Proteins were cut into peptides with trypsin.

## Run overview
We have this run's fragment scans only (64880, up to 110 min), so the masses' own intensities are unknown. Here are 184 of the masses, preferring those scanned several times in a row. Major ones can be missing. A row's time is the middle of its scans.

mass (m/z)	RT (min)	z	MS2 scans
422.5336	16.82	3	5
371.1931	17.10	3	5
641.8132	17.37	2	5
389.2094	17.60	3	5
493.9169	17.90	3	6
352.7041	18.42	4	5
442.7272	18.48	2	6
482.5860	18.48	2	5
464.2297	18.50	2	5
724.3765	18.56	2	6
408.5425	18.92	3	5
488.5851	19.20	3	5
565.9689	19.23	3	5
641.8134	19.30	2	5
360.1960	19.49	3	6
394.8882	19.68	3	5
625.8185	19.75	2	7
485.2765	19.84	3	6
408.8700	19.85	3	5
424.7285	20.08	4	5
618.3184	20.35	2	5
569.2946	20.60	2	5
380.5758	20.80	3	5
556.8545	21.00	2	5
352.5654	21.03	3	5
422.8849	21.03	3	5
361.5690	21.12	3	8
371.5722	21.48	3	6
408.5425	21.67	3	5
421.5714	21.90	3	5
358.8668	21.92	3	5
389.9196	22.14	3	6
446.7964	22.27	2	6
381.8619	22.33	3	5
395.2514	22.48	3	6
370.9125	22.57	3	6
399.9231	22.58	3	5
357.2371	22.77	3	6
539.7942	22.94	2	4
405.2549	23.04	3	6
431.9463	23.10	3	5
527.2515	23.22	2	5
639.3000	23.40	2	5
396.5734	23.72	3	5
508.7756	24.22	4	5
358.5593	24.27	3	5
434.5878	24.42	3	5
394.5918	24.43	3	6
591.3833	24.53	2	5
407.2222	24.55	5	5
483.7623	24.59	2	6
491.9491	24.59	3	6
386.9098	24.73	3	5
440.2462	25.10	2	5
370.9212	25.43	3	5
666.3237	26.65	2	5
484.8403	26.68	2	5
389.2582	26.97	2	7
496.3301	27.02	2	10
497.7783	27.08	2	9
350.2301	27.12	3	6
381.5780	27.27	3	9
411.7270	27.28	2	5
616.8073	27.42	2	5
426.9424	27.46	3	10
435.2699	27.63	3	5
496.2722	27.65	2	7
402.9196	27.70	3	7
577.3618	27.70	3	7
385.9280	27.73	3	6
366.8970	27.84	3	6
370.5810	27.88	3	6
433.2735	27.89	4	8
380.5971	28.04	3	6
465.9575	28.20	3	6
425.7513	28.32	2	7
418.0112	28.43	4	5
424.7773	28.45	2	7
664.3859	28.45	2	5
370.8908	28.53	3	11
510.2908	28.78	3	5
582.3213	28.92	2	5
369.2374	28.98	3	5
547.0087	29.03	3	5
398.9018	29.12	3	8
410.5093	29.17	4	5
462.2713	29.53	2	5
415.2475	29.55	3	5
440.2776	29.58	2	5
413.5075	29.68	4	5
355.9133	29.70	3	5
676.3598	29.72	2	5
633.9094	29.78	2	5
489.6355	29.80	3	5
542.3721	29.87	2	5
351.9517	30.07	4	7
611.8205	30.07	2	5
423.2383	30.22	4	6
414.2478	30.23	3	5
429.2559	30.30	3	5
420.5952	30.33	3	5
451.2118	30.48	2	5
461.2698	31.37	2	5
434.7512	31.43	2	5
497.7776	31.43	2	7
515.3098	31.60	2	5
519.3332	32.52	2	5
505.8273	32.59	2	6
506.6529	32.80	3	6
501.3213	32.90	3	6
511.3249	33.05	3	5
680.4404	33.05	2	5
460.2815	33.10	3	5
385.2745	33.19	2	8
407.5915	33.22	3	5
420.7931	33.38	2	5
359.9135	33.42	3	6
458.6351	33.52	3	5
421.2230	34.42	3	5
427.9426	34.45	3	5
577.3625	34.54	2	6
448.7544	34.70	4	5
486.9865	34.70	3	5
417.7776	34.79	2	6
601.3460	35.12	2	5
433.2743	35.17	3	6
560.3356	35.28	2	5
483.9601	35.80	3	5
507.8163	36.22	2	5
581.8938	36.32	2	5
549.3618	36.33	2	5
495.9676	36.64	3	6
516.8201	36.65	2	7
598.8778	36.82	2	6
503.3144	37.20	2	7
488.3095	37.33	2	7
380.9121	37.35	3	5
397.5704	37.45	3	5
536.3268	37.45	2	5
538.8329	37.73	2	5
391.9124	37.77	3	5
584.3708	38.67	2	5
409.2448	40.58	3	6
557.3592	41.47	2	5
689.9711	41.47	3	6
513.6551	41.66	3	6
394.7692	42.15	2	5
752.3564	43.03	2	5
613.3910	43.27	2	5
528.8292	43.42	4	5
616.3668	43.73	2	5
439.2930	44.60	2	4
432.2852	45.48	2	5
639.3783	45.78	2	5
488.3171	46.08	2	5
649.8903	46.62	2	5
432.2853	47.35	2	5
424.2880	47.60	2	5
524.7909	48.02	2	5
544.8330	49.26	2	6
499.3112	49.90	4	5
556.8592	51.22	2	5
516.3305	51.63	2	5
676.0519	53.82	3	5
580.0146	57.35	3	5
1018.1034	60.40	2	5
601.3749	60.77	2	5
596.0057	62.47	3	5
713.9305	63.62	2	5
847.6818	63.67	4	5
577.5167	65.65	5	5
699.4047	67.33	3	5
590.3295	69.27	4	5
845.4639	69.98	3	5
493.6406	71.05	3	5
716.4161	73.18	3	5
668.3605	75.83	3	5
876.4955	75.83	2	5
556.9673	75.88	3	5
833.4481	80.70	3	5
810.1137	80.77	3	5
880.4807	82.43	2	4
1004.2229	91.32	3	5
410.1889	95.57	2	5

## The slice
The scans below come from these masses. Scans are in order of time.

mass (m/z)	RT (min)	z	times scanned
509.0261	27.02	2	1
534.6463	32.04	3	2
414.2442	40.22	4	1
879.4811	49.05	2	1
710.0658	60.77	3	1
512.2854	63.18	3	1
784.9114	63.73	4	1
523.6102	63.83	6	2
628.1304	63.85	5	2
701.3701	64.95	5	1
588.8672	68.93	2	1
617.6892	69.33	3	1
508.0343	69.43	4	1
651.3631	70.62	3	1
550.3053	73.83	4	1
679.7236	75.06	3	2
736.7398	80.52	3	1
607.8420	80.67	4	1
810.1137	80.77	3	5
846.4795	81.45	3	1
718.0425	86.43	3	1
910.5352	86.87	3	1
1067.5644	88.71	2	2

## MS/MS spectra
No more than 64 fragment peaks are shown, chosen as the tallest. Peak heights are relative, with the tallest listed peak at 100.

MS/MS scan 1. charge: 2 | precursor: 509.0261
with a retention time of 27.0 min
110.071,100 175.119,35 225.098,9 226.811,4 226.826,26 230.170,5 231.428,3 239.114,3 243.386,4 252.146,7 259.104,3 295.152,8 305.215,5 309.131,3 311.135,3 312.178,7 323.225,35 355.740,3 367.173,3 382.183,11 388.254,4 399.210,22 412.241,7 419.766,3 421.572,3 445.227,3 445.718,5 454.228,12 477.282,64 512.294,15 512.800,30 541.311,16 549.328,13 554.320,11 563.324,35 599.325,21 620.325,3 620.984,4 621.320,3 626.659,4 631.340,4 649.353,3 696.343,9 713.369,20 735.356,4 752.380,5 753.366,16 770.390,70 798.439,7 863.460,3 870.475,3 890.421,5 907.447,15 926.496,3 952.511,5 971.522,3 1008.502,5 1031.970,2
Identified fragments: none
Assignment: no reliable match

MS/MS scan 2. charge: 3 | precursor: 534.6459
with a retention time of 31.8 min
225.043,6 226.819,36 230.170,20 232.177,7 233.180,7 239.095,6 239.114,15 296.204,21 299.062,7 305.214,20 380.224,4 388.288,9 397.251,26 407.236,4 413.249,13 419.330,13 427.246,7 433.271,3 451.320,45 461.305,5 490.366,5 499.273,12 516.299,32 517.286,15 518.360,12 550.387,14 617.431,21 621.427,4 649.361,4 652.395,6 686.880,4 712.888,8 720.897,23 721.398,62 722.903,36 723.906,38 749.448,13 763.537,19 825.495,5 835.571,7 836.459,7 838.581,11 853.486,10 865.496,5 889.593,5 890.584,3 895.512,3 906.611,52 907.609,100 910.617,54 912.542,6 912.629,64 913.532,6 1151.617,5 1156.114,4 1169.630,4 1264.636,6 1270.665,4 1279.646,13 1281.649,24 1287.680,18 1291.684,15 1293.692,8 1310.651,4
Identified fragments: 451.320 -> y1 +K(+304.21), 652.395 -> y3 +SN, 749.448 -> y4 +P, 853.486 -> b4, 427.246 -> b4++, 1151.617 -> b7 +PSN, 836.459 -> b4-NH3, 825.495 -> a4, 305.214 -> cleaved tag
Assignment: (+304.21)-RTYQPSNK(+304.21)
Est. probability: 90%
Could also be: none

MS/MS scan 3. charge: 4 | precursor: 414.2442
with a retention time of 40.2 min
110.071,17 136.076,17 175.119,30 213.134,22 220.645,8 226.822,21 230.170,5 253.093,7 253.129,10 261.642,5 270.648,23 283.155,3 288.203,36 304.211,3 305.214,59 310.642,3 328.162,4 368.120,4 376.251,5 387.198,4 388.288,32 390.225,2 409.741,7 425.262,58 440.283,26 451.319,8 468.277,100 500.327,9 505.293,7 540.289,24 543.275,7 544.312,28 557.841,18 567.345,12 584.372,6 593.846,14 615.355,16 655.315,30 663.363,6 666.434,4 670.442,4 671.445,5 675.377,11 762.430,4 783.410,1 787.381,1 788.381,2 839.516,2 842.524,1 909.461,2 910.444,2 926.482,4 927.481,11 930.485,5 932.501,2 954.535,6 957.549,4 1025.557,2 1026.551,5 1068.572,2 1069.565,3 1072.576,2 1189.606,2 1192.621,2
Identified fragments: 175.119 -> y1 +R, 288.203 -> y2 +L, 425.262 -> y3 +H, 213.134 -> y3++, 540.289 -> y4 +D, 270.648 -> y4++, 655.315 -> y5 +D, 328.162 -> y5++, 544.312 -> y6++ +K(+304.21), 593.846 -> y7++ +V, 468.277 -> b1 +(+304.21)-Y, 567.345 -> b2 +V, 500.327 -> b3++ +K(+304.21), 557.841 -> b4++ +D, 615.355 -> b5++ +D, 261.642 -> y4-H2O++, 440.283 -> a1, 409.741 -> precursor-H2O++++, 253.093 -> int(DH), 368.120 -> int(DDH), 663.363 -> int(K(+304.21)DD), 762.430 -> int(VK(+304.21)DD), 110.071 -> imm(H), 136.076 -> imm(Y), 305.214 -> cleaved tag
Assignment: (+304.21)-YVK(+304.21)DDHLR
Est. probability: 99%
Could also be: none

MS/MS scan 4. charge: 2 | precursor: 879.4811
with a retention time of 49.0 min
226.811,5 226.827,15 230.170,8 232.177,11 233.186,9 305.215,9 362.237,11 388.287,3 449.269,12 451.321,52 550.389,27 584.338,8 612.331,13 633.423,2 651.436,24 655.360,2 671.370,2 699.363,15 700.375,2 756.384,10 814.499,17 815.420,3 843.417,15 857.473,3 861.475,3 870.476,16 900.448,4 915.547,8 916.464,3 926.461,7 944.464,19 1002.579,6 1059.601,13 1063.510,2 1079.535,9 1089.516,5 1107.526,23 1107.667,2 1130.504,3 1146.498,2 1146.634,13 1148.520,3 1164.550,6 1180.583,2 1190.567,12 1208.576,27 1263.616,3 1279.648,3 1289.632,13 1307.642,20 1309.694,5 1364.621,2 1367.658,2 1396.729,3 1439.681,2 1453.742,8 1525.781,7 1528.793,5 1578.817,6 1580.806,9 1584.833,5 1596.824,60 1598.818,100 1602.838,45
Identified fragments: 451.321 -> y1 +K(+304.21), 550.389 -> y2 +V, 651.436 -> y3 +T, 814.499 -> y4 +Y, 915.547 -> y5 +T, 1002.579 -> y6 +S, 1059.601 -> y7 +G, 1146.634 -> y8 +S, 1309.694 -> y9 +Y, 1396.729 -> y10 +S, 362.237 -> b1 +(+304.21)-G, 449.269 -> b2 +S, 612.331 -> b3 +Y, 699.363 -> b4 +S, 756.384 -> b5 +G, 843.417 -> b6 +S, 944.464 -> b7 +T, 1107.526 -> b8 +Y, 1208.576 -> b9 +T, 1307.642 -> b10 +V, 633.423 -> y3-H2O, 926.461 -> b7-H2O, 1089.516 -> b8-H2O, 1190.567 -> b9-H2O, 1289.632 -> b10-H2O, 584.338 -> a3, 671.370 -> a4, 815.420 -> a6, 916.464 -> a7, 1079.535 -> a8, 1180.583 -> a9, 1279.648 -> a10, 870.476 -> precursor-H2O++, 305.215 -> cleaved tag
Assignment: (+304.21)-GSYSGSTYTVK(+304.21)
Est. probability: 99%
Could also be: none

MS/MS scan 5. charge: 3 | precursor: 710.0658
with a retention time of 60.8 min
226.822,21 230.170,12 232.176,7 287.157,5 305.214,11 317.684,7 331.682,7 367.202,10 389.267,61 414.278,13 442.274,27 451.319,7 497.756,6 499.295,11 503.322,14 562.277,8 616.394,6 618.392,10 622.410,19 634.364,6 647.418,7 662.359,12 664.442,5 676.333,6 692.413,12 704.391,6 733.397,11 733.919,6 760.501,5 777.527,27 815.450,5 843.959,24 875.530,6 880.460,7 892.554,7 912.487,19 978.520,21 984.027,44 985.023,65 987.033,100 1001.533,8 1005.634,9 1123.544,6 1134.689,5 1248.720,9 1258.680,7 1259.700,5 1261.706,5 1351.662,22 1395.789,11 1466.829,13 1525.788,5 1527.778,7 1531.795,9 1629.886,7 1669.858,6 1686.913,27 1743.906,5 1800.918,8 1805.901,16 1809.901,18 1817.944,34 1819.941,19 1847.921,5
Identified fragments: 664.442 -> y3 +GK(+304.21)R, 777.527 -> y4 +L, 389.267 -> y4++, 892.554 -> y5 +D, 1005.634 -> y6 +L, 503.322 -> y6++, 1134.689 -> y7 +E, 1248.720 -> y8 +N, 1395.789 -> y9 +F, 1466.829 -> y10 +A, 733.919 -> y10++, 1629.886 -> y11 +Y, 815.450 -> y11++, 1686.913 -> y12 +G, 843.959 -> y12++, 442.274 -> b1 +(+304.21)-H, 499.295 -> b2 +G, 662.359 -> b3 +Y, 331.682 -> b3++, 733.397 -> b4 +A, 367.202 -> b4++, 880.460 -> b5 +F, 497.756 -> b6++ +N, 1123.544 -> b7 +E, 562.277 -> b7++, 1351.662 -> b9 +LD, 676.333 -> b9++, 647.418 -> y3-NH3, 760.501 -> y4-NH3, 875.530 -> y5-NH3, 414.278 -> a1, 634.364 -> a3, 704.391 -> precursor-NH3+++, 305.214 -> cleaved tag
Assignment: (+304.21)-HGYAFNELDLGK(+304.21)R
Est. probability: 99%
Could also be: none

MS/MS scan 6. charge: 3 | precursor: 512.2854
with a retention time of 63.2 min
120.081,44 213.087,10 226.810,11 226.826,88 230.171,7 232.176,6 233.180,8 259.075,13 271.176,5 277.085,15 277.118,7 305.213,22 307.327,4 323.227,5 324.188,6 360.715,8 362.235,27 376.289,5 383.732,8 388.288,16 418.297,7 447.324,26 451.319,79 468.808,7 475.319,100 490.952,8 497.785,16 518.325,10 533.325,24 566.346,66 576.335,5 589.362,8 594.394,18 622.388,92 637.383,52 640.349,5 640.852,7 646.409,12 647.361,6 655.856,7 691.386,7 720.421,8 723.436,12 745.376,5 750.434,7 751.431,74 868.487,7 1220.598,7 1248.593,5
Identified fragments: 451.319 -> y1 +K(+304.21), 566.346 -> y2 +D, 637.383 -> y3 +A, 362.235 -> b1 +(+304.21)-G, 475.319 -> b2 +L, 622.388 -> b3 +F, 751.431 -> b4 +E, 720.421 -> y4-CH4SO, 447.324 -> a2, 594.394 -> a3, 723.436 -> a4, 490.952 -> precursor-CH4SO+++, 259.075 -> int(EM(+15.99)-H2O), 277.085 -> int(EM(+15.99)), 277.118 -> int(FE), 120.081 -> imm(F), 305.213 -> cleaved tag
Assignment: (+304.21)-GLFEM(+15.99)ADK(+304.21)
Est. probability: 99%
Could also be: none

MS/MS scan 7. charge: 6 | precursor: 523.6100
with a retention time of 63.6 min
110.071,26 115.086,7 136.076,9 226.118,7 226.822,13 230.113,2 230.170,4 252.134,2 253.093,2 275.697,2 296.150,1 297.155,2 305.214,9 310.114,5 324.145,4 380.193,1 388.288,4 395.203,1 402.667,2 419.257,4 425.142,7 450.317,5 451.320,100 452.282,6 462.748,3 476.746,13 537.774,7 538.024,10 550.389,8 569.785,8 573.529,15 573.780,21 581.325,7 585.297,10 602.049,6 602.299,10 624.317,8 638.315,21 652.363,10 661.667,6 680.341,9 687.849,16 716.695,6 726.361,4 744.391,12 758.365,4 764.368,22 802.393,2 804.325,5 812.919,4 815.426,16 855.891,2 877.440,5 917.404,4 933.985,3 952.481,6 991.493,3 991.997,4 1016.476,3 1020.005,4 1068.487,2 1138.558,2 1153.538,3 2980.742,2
Identified fragments: 451.320 -> y1 +K(+304.21), 550.389 -> y2 +V, 275.697 -> y2++, 452.282 -> b1 +(+304.21)-F, 581.325 -> b2 +E, 652.363 -> b3 +A, 815.426 -> b4 +Y, 952.481 -> b5 +H, 476.746 -> b5++, 1138.558 -> b6 +W, 569.785 -> b6++, 638.315 -> b7++ +H, 687.849 -> b8++ +V, 744.391 -> b9++ +I, 812.919 -> b10++ +H, 877.440 -> b11++ +E, 585.297 -> b11+++, 933.985 -> b12++ +I, 991.493 -> b13++ +D, 1020.005 -> b14++ +G, 680.341 -> b14+++, 764.368 -> b16+++ +HD, 226.118 -> int(PQ), 253.093 -> int(HD), 296.150 -> int(HW-CO), 297.155 -> int(PQA), 310.114 -> int(DGH), 324.145 -> int(HW), 380.193 -> int(IHE), 425.142 -> int(DGHD), 110.071 -> imm(H), 136.076 -> imm(Y), 305.214 -> cleaved tag, 991.997 -> b13++ 13C
Assignment: (+304.21)-FEAYHWHVIHEIDGHDPQAVK(+304.21)
Est. probability: 99%
Could also be: none

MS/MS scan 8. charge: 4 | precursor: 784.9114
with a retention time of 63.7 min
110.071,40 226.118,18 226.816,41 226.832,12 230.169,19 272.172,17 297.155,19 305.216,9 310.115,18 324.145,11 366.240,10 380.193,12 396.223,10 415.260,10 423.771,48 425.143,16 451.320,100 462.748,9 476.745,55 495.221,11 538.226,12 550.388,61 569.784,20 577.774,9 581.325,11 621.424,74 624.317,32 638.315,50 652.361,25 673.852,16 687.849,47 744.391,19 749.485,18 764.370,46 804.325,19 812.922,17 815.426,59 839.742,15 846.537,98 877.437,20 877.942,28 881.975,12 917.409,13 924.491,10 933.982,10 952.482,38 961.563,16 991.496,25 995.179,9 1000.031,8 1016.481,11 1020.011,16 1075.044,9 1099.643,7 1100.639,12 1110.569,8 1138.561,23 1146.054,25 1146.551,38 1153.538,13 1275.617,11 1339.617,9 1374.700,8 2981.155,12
The same neutral mass as scan 7, in a different charge state and at about the same time. The peaks in common include that scan's b10++, b11++, b12++, b13++, b14++, b16+++, y1 and y2.
Identified fragments: 451.320 -> y1 +K(+304.21), 550.388 -> y2 +V, 621.424 -> y3 +A, 749.485 -> y4 +Q, 846.537 -> y5 +P, 423.771 -> y5++, 961.563 -> y6 +D, 881.975 -> y13++, 1000.031 -> y15++ +HV, 581.325 -> b2 +(+304.21)-FE, 652.361 -> b3 +A, 815.426 -> b4 +Y, 952.482 -> b5 +H, 476.745 -> b5++, 1138.561 -> b6 +W, 569.784 -> b6++, 1275.617 -> b7 +H, 638.315 -> b7++, 1374.700 -> b8 +V, 687.849 -> b8++, 744.391 -> b9++ +I, 812.922 -> b10++ +H, 877.437 -> b11++ +E, 933.982 -> b12++ +I, 991.496 -> b13++ +D, 1020.011 -> b14++ +G, 1146.054 -> b16++ +HD, 764.370 -> b16+++, 415.260 -> y5-NH3++, 924.491 -> a5, 1110.569 -> a6, 226.118 -> int(PQ), 297.155 -> int(PQA), 310.115 -> int(DGH), 324.145 -> int(HW), 380.193 -> int(IHE), 396.223 -> int(PQAV), 425.143 -> int(DGHD), 495.221 -> int(HEID), 110.071 -> imm(H), 305.216 -> cleaved tag, 877.942 -> b11++ 13C, 1146.551 -> b16++ 13C
Assignment: (+304.21)-FEAYHWHVIHEIDGHDPQAVK(+304.21)
Est. probability: 99%
Could also be: none

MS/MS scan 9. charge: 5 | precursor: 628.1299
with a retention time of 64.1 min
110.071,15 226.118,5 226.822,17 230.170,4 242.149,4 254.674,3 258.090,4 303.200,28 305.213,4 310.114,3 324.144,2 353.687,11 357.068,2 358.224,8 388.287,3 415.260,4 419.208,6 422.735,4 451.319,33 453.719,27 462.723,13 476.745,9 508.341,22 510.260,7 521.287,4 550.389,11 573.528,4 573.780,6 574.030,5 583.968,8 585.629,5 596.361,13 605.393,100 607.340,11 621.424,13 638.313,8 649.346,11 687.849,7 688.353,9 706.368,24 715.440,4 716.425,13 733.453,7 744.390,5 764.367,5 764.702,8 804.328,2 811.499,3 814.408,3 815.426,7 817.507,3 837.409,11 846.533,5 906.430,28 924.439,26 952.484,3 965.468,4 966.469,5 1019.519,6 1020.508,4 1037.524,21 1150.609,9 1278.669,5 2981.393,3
Same neutral mass as scan 7, in a different charge state and at about the same time. Shared peaks include that scan's b5, b5++, b7++, b8++, b9++, b16+++, y1 and y2.
Identified fragments: 451.319 -> y1 +K(+304.21), 550.389 -> y2 +V, 621.424 -> y3 +A, 846.533 -> y5 +PQ, 815.426 -> b4, 952.484 -> b5 +H, 476.745 -> b5++, 638.313 -> b7++ +WH, 687.849 -> b8++ +V, 744.390 -> b9++ +I, 764.367 -> b16+++, 415.260 -> y5-NH3++, 110.071 -> imm(H), 305.213 -> cleaved tag, 688.353 -> b8++ 13C, 764.702 -> b16+++ 13C
Assignment: (+304.21)-FEAYHWHVIHEIDGHDPQAVK(+304.21)
Est. probability: 99%
Could also be: none
Likely co-fragmented peptide: (+304.21)-SEQGMSLLQPGK(+304.21) (3+), giving 508.341 -> y2, 521.287 -> b2, 605.393 -> y3, 649.346 -> b3, 706.368 -> b4, 733.453 -> y4, 837.409 -> b5, 924.439 -> b6, 1037.524 -> b7, 1150.609 -> b8, 1278.669 -> b9

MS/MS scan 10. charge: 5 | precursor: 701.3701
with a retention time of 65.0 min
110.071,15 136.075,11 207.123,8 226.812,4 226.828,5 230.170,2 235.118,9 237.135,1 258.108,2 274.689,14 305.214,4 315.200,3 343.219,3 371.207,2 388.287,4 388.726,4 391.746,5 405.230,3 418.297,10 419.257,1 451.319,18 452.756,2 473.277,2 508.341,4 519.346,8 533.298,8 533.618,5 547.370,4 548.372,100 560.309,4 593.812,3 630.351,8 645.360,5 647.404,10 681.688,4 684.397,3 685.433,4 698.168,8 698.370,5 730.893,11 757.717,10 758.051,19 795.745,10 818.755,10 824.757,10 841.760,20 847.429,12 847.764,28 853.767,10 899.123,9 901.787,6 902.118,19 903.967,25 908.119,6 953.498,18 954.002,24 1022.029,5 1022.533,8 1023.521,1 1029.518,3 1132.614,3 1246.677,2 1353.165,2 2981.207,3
Identified fragments: 451.319 -> y1 +K(+304.21), 548.372 -> y2 +P, 274.689 -> y2++, 685.433 -> y3 +H, 343.219 -> y3++, 391.746 -> y4++ +P, 473.277 -> y5++ +Y, 560.309 -> y7++ +SS, 645.360 -> y9++ +GL, 730.893 -> y11++ +GN, 418.297 -> b1 +(+304.21)-L, 519.346 -> b2 +T, 647.404 -> b3 +Q, 1132.614 -> b7, 903.967 -> b12++, 953.498 -> b13++ +V, 1022.029 -> b14++ +H, 681.688 -> b14+++, 757.717 -> b17+++ +GNG, 207.123 -> int(PH-CO), 235.118 -> int(PH), 237.135 -> int(VH), 258.108 -> int(QE), 110.071 -> imm(H), 136.075 -> imm(Y), 305.214 -> cleaved tag, 758.051 -> b17+++ 13C, 954.002 -> b13++ 13C, 1022.533 -> b14++ 13C
Assignment: (+304.21)-LTQEQLDNFRQEVHGNGLSSYPHPK(+304.21)
Est. probability: 99%
Could also be: none

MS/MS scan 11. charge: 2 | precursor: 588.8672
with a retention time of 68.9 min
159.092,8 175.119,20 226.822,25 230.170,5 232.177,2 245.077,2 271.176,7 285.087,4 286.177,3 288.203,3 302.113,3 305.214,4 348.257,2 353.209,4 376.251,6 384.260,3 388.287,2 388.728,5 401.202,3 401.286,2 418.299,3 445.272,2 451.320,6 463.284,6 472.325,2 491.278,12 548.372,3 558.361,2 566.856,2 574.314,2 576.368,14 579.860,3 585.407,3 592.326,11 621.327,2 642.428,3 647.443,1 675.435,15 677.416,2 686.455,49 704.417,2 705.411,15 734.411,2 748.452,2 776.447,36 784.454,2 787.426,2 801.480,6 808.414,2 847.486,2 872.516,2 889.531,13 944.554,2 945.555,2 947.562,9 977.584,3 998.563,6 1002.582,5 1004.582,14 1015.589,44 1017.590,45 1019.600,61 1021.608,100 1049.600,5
Identified fragments: 175.119 -> y1 +R, 288.203 -> y2 +L, 401.286 -> y3 +I, 472.325 -> y4 +A, 585.407 -> y5 +L, 686.455 -> y6 +T, 801.480 -> y7 +D, 376.251 -> b1 +(+304.21)-A, 491.278 -> b2 +D, 592.326 -> b3 +T, 705.411 -> b4 +L, 776.447 -> b5 +A, 889.531 -> b6 +I, 271.176 -> y2-NH3, 384.260 -> y3-NH3, 784.454 -> y7-NH3, 574.314 -> b3-H2O, 348.257 -> a1, 463.284 -> a2, 677.416 -> a4, 748.452 -> a5, 579.860 -> precursor-H2O++, 286.177 -> int(TLA), 401.202 -> int(DTLA), 305.214 -> cleaved tag
Assignment: (+304.21)-ADTLAILR
Est. probability: 99%
Could also be: none

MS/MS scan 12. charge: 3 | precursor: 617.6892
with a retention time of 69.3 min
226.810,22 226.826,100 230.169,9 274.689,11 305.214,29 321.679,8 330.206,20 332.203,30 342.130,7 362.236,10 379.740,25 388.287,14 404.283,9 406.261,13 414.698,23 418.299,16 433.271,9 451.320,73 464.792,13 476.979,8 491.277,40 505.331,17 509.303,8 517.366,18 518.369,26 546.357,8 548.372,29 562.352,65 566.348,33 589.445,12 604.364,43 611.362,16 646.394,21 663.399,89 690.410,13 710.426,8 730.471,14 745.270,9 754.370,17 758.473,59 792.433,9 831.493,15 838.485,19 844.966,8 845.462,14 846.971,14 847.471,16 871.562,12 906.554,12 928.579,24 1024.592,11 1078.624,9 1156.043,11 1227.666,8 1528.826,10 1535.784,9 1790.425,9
Identified fragments: 451.320 -> y1 +K(+304.21), 566.348 -> y2 +D, 663.399 -> y3 +P, 332.203 -> y3++, 406.261 -> b1 +(+304.21)-T, 505.331 -> b2 +V, 562.352 -> b3 +G, 758.473 -> b5 +PV, 871.562 -> b6 +L, 928.579 -> b7 +G, 342.130 -> int(EPD), 305.214 -> cleaved tag
Assignment: (+304.21)-TVGPVLGMEPDK(+304.21)
Est. probability: 99%
Could also be: none

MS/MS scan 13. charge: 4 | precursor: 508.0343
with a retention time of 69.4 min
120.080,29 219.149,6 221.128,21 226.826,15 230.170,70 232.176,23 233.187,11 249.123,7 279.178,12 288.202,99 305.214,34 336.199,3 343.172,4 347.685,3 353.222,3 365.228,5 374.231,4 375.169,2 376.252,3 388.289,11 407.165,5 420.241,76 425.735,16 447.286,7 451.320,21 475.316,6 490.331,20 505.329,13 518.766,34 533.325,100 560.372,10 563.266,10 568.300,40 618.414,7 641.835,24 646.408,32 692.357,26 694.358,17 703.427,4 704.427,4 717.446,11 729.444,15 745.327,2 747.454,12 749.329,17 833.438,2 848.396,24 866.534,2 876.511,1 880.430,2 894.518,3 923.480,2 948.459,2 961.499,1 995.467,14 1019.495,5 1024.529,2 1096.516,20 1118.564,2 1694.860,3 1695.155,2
Identified fragments: 288.202 -> y2 +LR, 694.358 -> y6, 347.685 -> y6++, 425.735 -> y7++ +R, 518.766 -> y9++ +AD, 568.300 -> y10++ +V, 641.835 -> y11++ +F, 692.357 -> y12++ +T, 420.241 -> b1 +(+304.21)-D, 533.325 -> b2 +L, 646.408 -> b3 +I, 747.454 -> b4 +T, 894.518 -> b5 +F, 833.438 -> y7-NH3, 948.459 -> y8-NH3, 1019.495 -> y9-NH3, 1118.564 -> y10-NH3, 729.444 -> b4-H2O, 876.511 -> b5-H2O, 505.329 -> a2, 618.414 -> a3, 866.534 -> a5, 221.128 -> int(TF-CO), 249.123 -> int(TF), 343.172 -> int(ADR), 407.165 -> int(PGHD), 120.080 -> imm(F), 305.214 -> cleaved tag
Assignment: (+304.21)-DLITFVADRPGHDLR
Est. probability: 99%
Could also be: none

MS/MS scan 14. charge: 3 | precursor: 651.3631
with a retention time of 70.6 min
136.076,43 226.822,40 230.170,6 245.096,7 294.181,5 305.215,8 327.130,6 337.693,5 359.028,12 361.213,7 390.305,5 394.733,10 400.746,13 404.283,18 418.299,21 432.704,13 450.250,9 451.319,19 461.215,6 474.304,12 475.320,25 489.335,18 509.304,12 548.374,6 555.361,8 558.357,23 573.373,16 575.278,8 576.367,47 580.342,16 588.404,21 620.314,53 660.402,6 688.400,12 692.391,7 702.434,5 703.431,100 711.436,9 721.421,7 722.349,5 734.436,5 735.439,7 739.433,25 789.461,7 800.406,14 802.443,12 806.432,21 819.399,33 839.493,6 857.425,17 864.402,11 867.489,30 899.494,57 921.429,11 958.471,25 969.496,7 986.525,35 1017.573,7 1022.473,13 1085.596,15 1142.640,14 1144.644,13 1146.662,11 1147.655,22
Identified fragments: 474.304 -> y4, 573.373 -> y5 +V, 688.400 -> y6 +D, 802.443 -> y7 +N, 899.494 -> y8 +P, 450.250 -> y8++, 986.525 -> y9 +S, 1085.596 -> y10 +V, 418.299 -> b1 +(+304.21)-I, 489.335 -> b2 +A, 576.367 -> b3 +S, 739.433 -> b4 +Y, 867.489 -> b5 +Q, 555.361 -> y5-H2O, 969.496 -> y9-NH3, 558.357 -> b3-H2O, 721.421 -> b4-H2O, 390.305 -> a1, 548.374 -> a3, 711.436 -> a4, 839.493 -> a5, 327.130 -> int(PND), 136.076 -> imm(Y), 305.215 -> cleaved tag
Assignment: (+304.21)-IASYQVSPNDVVSIR
Est. probability: 99%
Could also be: none

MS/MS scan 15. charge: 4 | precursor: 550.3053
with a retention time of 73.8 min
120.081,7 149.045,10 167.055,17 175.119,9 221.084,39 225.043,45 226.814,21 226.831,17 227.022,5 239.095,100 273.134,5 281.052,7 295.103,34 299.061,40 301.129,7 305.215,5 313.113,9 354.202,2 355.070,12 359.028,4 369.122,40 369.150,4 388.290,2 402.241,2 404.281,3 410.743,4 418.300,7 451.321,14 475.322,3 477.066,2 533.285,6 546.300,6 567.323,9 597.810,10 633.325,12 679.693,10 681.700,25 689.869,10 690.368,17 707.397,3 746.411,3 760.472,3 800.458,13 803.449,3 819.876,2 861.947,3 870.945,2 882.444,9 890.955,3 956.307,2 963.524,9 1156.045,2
Identified fragments: 175.119 -> y1 +R, 707.397 -> y5, 354.202 -> y5++, 410.743 -> y6++ +I, 567.323 -> y9++ +EAI, 890.955 -> y15++, 418.300 -> b1 +(+304.21)-I, 475.322 -> b2 +G, 402.241 -> b5++ +GDR, 533.285 -> b7++ +FD, 597.810 -> b8++ +E, 633.325 -> b9++ +A, 689.869 -> b10++ +I, 746.411 -> b11++ +I, 690.368 -> y5-NH3, 803.449 -> y6-NH3, 882.444 -> y15-NH3++, 120.081 -> imm(F), 305.215 -> cleaved tag
Assignment: (+304.21)-IGGDRFDEAIINYVRR
Est. probability: 99%
Could also be: none

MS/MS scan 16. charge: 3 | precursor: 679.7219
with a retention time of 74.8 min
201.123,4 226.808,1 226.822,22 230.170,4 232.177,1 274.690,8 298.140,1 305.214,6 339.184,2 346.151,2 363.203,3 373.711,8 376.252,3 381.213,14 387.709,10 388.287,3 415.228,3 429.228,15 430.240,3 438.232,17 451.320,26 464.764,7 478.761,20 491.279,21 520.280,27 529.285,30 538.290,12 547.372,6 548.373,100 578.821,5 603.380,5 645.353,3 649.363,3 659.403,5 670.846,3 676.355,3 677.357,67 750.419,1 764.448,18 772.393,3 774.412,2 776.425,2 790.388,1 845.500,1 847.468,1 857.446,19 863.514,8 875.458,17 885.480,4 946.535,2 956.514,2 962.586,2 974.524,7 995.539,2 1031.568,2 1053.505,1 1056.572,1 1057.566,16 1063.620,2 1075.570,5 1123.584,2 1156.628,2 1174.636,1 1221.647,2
Identified fragments: 451.320 -> y1 +K(+304.21), 548.373 -> y2 +P, 274.690 -> y2++, 764.448 -> y4 +SE, 863.514 -> y5 +V, 962.586 -> y6 +V, 376.252 -> b1 +(+304.21)-A, 491.279 -> b2 +D, 677.357 -> b3 +W, 774.412 -> b4 +P, 875.458 -> b5 +T, 974.524 -> b6 +V, 1075.570 -> b7 +T, 1174.636 -> b8 +V, 659.403 -> y3-H2O, 845.500 -> y5-H2O, 857.446 -> b5-H2O, 956.514 -> b6-H2O, 1057.566 -> b7-H2O, 1156.628 -> b8-H2O, 649.363 -> a3, 847.468 -> a5, 946.535 -> a6, 201.123 -> int(TV), 305.214 -> cleaved tag
Assignment: (+304.21)-ADWPTVTVVSEPK(+304.21)
Est. probability: 99%
Could also be: none

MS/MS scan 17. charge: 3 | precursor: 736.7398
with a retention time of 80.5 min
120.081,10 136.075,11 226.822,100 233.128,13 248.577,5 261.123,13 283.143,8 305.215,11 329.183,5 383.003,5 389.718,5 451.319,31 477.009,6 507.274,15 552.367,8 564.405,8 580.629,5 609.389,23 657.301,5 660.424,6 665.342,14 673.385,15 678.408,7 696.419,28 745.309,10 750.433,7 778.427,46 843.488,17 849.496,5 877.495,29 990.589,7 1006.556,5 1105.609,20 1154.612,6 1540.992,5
Identified fragments: 451.319 -> y1 +K(+304.21), 552.367 -> y2 +T, 609.389 -> y3 +G, 696.419 -> y4 +S, 843.488 -> y5 +F, 1006.556 -> y6 +Y, 507.274 -> b2 +(+304.21)-SN(+0.98), 665.342 -> b4 +TG, 778.427 -> b5 +L, 877.495 -> b6 +V, 1105.609 -> b8 +ID, 678.408 -> y4-H2O, 750.433 -> a5, 849.496 -> a6, 233.128 -> int(PY-CO), 261.123 -> int(PY), 120.081 -> imm(F), 136.075 -> imm(Y), 305.215 -> cleaved tag
Assignment: (+304.21)-SN(+0.98)TGLVIDPYFSGTK(+304.21)
Est. probability: 98%
Could also be: none

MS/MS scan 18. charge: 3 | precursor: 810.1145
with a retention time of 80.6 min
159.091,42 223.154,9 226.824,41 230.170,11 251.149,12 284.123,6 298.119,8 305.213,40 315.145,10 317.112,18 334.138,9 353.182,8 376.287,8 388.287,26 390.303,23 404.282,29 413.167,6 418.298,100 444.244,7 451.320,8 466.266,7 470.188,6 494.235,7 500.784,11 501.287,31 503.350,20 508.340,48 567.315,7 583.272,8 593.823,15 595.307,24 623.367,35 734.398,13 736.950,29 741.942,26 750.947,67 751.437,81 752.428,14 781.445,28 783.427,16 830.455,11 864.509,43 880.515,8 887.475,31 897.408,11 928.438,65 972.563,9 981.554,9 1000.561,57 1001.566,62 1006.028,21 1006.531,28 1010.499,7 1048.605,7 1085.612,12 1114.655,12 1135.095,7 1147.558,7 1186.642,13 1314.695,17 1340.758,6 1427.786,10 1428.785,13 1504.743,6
Identified fragments: 451.320 -> y1 +K(+304.21), 508.340 -> y2 +G, 623.367 -> y3 +D, 864.509 -> y5 +LQ, 1001.566 -> y6 +H, 501.287 -> y6++, 1114.655 -> y7 +I, 1428.785 -> y9 +WQ, 1006.028 -> y15++, 418.298 -> b1 +(+304.21)-L, 830.455 -> b5, 887.475 -> b6 +G, 1000.561 -> b7 +L, 1186.642 -> b8 +W, 1314.695 -> b9 +Q, 1427.786 -> b10 +I, 734.398 -> y4-NH3, 390.303 -> a1, 972.563 -> a7, 223.154 -> int(IH-CO), 251.149 -> int(IH), 284.123 -> int(PGE), 315.145 -> int(WQ), 413.167 -> int(PGEE), 470.188 -> int(PGEEG), 494.235 -> int(HLQD), 583.272 -> int(PGEEGL), 159.091 -> imm(W), 305.213 -> cleaved tag, 1006.531 -> y15++ 13C
Assignment: (+304.21)-LPGEEGLWQIHLQDGK(+304.21)
Est. probability: 90%
Could also be: none

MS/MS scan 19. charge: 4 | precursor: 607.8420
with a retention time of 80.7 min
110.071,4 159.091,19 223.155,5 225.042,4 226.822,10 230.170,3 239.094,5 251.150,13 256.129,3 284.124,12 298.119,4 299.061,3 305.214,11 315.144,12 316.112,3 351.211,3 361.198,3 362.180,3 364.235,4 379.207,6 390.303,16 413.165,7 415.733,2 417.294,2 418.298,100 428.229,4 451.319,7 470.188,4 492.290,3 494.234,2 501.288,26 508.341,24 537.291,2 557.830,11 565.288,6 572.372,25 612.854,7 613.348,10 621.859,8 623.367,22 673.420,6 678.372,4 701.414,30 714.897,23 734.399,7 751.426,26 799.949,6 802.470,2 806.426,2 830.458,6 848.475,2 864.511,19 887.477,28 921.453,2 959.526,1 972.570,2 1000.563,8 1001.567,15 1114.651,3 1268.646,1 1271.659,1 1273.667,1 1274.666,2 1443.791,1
The same neutral mass as scan 18, in a different charge state and at about the same time. Shared peaks include that scan's b7, y1, y2, y3, y5, y6, y6++ and y7.
Identified fragments: 451.319 -> y1 +K(+304.21), 508.341 -> y2 +G, 623.367 -> y3 +D, 751.426 -> y4 +Q, 864.511 -> y5 +L, 1001.567 -> y6 +H, 501.288 -> y6++, 1114.651 -> y7 +I, 557.830 -> y7++, 621.859 -> y8++ +Q, 714.897 -> y9++ +W, 799.949 -> y11++ +GL, 418.298 -> b1 +(+304.21)-L, 572.372 -> b3 +PG, 701.414 -> b4 +E, 830.458 -> b5 +E, 887.477 -> b6 +G, 1000.563 -> b7 +L, 734.399 -> y4-NH3, 612.854 -> y8-H2O++, 613.348 -> y8-NH3++, 390.303 -> a1, 673.420 -> a4, 972.570 -> a7, 223.155 -> int(IH-CO), 251.150 -> int(IH), 284.124 -> int(PGE), 315.144 -> int(WQ), 316.112 -> int(GEE), 364.235 -> int(IHL), 379.207 -> int(QIH), 413.165 -> int(PGEE), 428.229 -> int(LWQ), 470.188 -> int(PGEEG), 492.290 -> int(QIHL), 494.234 -> int(HLQD), 565.288 -> int(WQIH), 110.071 -> imm(H), 159.091 -> imm(W), 305.214 -> cleaved tag
Assignment: (+304.21)-LPGEEGLWQIHLQDGK(+304.21)
Est. probability: 99%
Could also be: none

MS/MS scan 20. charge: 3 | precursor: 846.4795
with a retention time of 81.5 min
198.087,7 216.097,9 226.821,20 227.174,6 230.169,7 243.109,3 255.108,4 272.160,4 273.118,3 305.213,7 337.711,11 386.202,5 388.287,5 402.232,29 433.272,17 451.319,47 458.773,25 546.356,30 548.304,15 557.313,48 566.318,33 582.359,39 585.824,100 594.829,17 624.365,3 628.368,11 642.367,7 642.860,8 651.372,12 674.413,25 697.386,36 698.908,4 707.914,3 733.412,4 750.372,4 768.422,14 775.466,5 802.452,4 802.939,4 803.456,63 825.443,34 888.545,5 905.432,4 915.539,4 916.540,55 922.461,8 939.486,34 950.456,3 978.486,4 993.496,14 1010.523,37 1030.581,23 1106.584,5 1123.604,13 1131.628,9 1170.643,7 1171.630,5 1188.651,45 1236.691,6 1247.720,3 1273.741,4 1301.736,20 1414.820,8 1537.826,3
Identified fragments: 451.319 -> y1 +K(+304.21), 582.359 -> y2 +M, 697.386 -> y3 +D, 768.422 -> y4 +A, 825.443 -> y5 +G, 939.486 -> y6 +N, 1010.523 -> y7 +A, 1123.604 -> y8 +I, 1236.691 -> y9 +L, 433.272 -> b1 +(+304.21)-Q, 546.356 -> b2 +I, 674.413 -> b3 +Q, 803.456 -> b4 +E, 916.540 -> b5 +I, 1030.581 -> b6 +N, 1131.628 -> b7 +T, 1188.651 -> b8 +G, 1301.736 -> b9 +I, 1414.820 -> b10 +L, 922.461 -> y6-NH3, 993.496 -> y7-NH3, 1106.584 -> y8-NH3, 802.939 -> y13-NH3++, 1170.643 -> b8-H2O, 1171.630 -> b8-NH3, 775.466 -> a4, 888.545 -> a5, 1273.741 -> a9, 198.087 -> int(NT-H2O), 216.097 -> int(NT), 227.174 -> int(IL), 243.109 -> int(ANG), 255.108 -> int(NTG-H2O), 272.160 -> int(TGI), 273.118 -> int(NTG), 386.202 -> int(INTG), 305.213 -> cleaved tag
Assignment: (+304.21)-QIQEINTGILIANGADMK(+304.21)
Est. probability: 99%
Could also be: none

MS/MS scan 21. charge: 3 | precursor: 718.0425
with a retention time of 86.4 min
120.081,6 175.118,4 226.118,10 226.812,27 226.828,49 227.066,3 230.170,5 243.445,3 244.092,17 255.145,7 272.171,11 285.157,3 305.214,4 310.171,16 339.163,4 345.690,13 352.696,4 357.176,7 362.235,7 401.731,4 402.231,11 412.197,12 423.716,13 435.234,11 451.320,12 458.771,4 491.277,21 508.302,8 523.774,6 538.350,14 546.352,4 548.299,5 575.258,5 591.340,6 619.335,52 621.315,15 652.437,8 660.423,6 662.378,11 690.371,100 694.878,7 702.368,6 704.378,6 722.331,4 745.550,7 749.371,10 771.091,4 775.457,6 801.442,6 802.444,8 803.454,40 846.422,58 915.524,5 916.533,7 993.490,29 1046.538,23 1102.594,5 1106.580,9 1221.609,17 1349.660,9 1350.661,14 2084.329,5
Identified fragments: 175.118 -> y1 +R, 272.171 -> y2 +P, 435.234 -> y3 +Y, 621.315 -> y4 +W, 749.371 -> y5 +Q, 846.422 -> y6 +P, 423.716 -> y6++, 993.490 -> y7 +F, 1106.580 -> y8 +I, 1221.609 -> y9 +D, 1349.660 -> y10 +Q, 362.235 -> b1 +(+304.21)-G, 491.277 -> b2 +E, 619.335 -> b3 +Q, 690.371 -> b4 +A, 803.454 -> b5 +I, 1046.538 -> b7 +QD, 255.145 -> y2-NH3, 591.340 -> a3, 662.378 -> a4, 775.457 -> a5, 226.118 -> int(PQ), 244.092 -> int(QD), 357.176 -> int(IQD), 412.197 -> int(PQW), 575.258 -> int(PQWY), 120.081 -> imm(F), 305.214 -> cleaved tag, 1350.661 -> y10 13C
Assignment: (+304.21)-GEQAIQDIFPQWYPR
Est. probability: 99%
Could also be: none

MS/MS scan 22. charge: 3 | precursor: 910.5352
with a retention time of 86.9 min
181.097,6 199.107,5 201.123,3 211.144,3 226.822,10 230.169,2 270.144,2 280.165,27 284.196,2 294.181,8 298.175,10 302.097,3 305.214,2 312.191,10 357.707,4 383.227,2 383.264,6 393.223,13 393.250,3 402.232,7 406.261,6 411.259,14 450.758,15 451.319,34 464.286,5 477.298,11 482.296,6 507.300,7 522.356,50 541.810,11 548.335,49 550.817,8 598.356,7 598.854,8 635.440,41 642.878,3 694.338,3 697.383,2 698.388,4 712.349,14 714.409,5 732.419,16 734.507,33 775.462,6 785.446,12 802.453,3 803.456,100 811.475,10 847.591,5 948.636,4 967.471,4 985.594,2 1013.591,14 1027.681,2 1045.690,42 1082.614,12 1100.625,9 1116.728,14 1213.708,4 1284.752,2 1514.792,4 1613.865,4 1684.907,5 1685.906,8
Identified fragments: 451.319 -> y1 +K(+304.21), 522.356 -> y2 +A, 635.440 -> y3 +I, 734.507 -> y4 +V, 847.591 -> y5 +I, 948.636 -> y6 +T, 1045.690 -> y7 +P, 1116.728 -> y8 +A, 406.261 -> b1 +(+304.21)-T, 477.298 -> b2 +A, 548.335 -> b3 +A, 732.419 -> b5 +PS, 803.456 -> b6 +A, 1013.591 -> b8 +PL, 1100.625 -> b9 +S, 1213.708 -> b10 +I, 1284.752 -> b11 +A, 1514.792 -> b13 +DD, 1613.865 -> b14 +V, 1684.907 -> b15 +A, 1027.681 -> y7-H2O, 714.409 -> b5-H2O, 785.446 -> b6-H2O, 1082.614 -> b9-H2O, 775.462 -> a6, 985.594 -> a8, 181.097 -> int(PT-H2O), 199.107 -> int(PT), 201.123 -> int(LS), 211.144 -> int(PL), 270.144 -> int(APT), 280.165 -> int(PLS-H2O), 284.196 -> int(VIA), 294.181 -> int(PTI-H2O), 298.175 -> int(PLS), 302.097 -> int(ADD), 312.191 -> int(PTI), 383.227 -> int(APTI), 411.259 -> int(PLSI), 482.296 -> int(PLSIA), 305.214 -> cleaved tag, 1685.906 -> b15 13C
Assignment: (+304.21)-TAAPSAPLSIADDVAPTIVIAK(+304.21)
Est. probability: 99%
Could also be: none

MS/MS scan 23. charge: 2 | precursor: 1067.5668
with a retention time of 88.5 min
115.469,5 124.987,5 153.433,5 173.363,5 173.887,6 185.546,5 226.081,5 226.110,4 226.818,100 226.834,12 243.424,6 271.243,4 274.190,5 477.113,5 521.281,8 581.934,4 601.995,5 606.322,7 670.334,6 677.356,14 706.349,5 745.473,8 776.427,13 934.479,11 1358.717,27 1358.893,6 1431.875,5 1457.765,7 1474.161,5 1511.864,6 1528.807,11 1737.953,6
Identified fragments: 521.281 -> y4, 934.479 -> y9, 1358.717 -> y13, 1457.765 -> y14 +V, 1528.807 -> y15 +A, 606.322 -> b2 +(+304.21)-WD, 677.356 -> b3 +A, 776.427 -> b4 +V
Assignment: (+304.21)-WDAVPVLDAGGLDAFQR
Est. probability: 90%
Could also be: none

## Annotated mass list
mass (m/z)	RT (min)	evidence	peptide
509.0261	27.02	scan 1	no label
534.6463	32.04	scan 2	(+304.21)-RTYQPSNK(+304.21)
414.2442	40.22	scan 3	(+304.21)-YVK(+304.21)DDHLR
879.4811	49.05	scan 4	(+304.21)-GSYSGSTYTVK(+304.21)
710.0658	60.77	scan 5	(+304.21)-HGYAFNELDLGK(+304.21)R
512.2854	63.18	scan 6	(+304.21)-GLFEM(+15.99)ADK(+304.21)
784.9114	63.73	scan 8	(+304.21)-FEAYHWHVIHEIDGHDPQAVK(+304.21)
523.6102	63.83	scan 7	(+304.21)-FEAYHWHVIHEIDGHDPQAVK(+304.21)
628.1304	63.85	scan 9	(+304.21)-FEAYHWHVIHEIDGHDPQAVK(+304.21)
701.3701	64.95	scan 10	(+304.21)-LTQEQLDNFRQEVHGNGLSSYPHPK(+304.21)
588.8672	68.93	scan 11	(+304.21)-ADTLAILR
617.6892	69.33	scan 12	(+304.21)-TVGPVLGMEPDK(+304.21)
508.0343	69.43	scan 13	(+304.21)-DLITFVADRPGHDLR
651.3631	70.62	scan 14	(+304.21)-IASYQVSPNDVVSIR
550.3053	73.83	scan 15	(+304.21)-IGGDRFDEAIINYVRR
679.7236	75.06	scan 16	(+304.21)-ADWPTVTVVSEPK(+304.21)
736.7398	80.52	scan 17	(+304.21)-SN(+0.98)TGLVIDPYFSGTK(+304.21)
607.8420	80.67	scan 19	(+304.21)-LPGEEGLWQIHLQDGK(+304.21)
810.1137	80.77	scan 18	(+304.21)-LPGEEGLWQIHLQDGK(+304.21)
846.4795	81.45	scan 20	(+304.21)-QIQEINTGILIANGADMK(+304.21)
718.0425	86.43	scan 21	(+304.21)-GEQAIQDIFPQWYPR
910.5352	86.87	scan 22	(+304.21)-TAAPSAPLSIADDVAPTIVIAK(+304.21)
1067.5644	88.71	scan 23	(+304.21)-WDAVPVLDAGGLDAFQR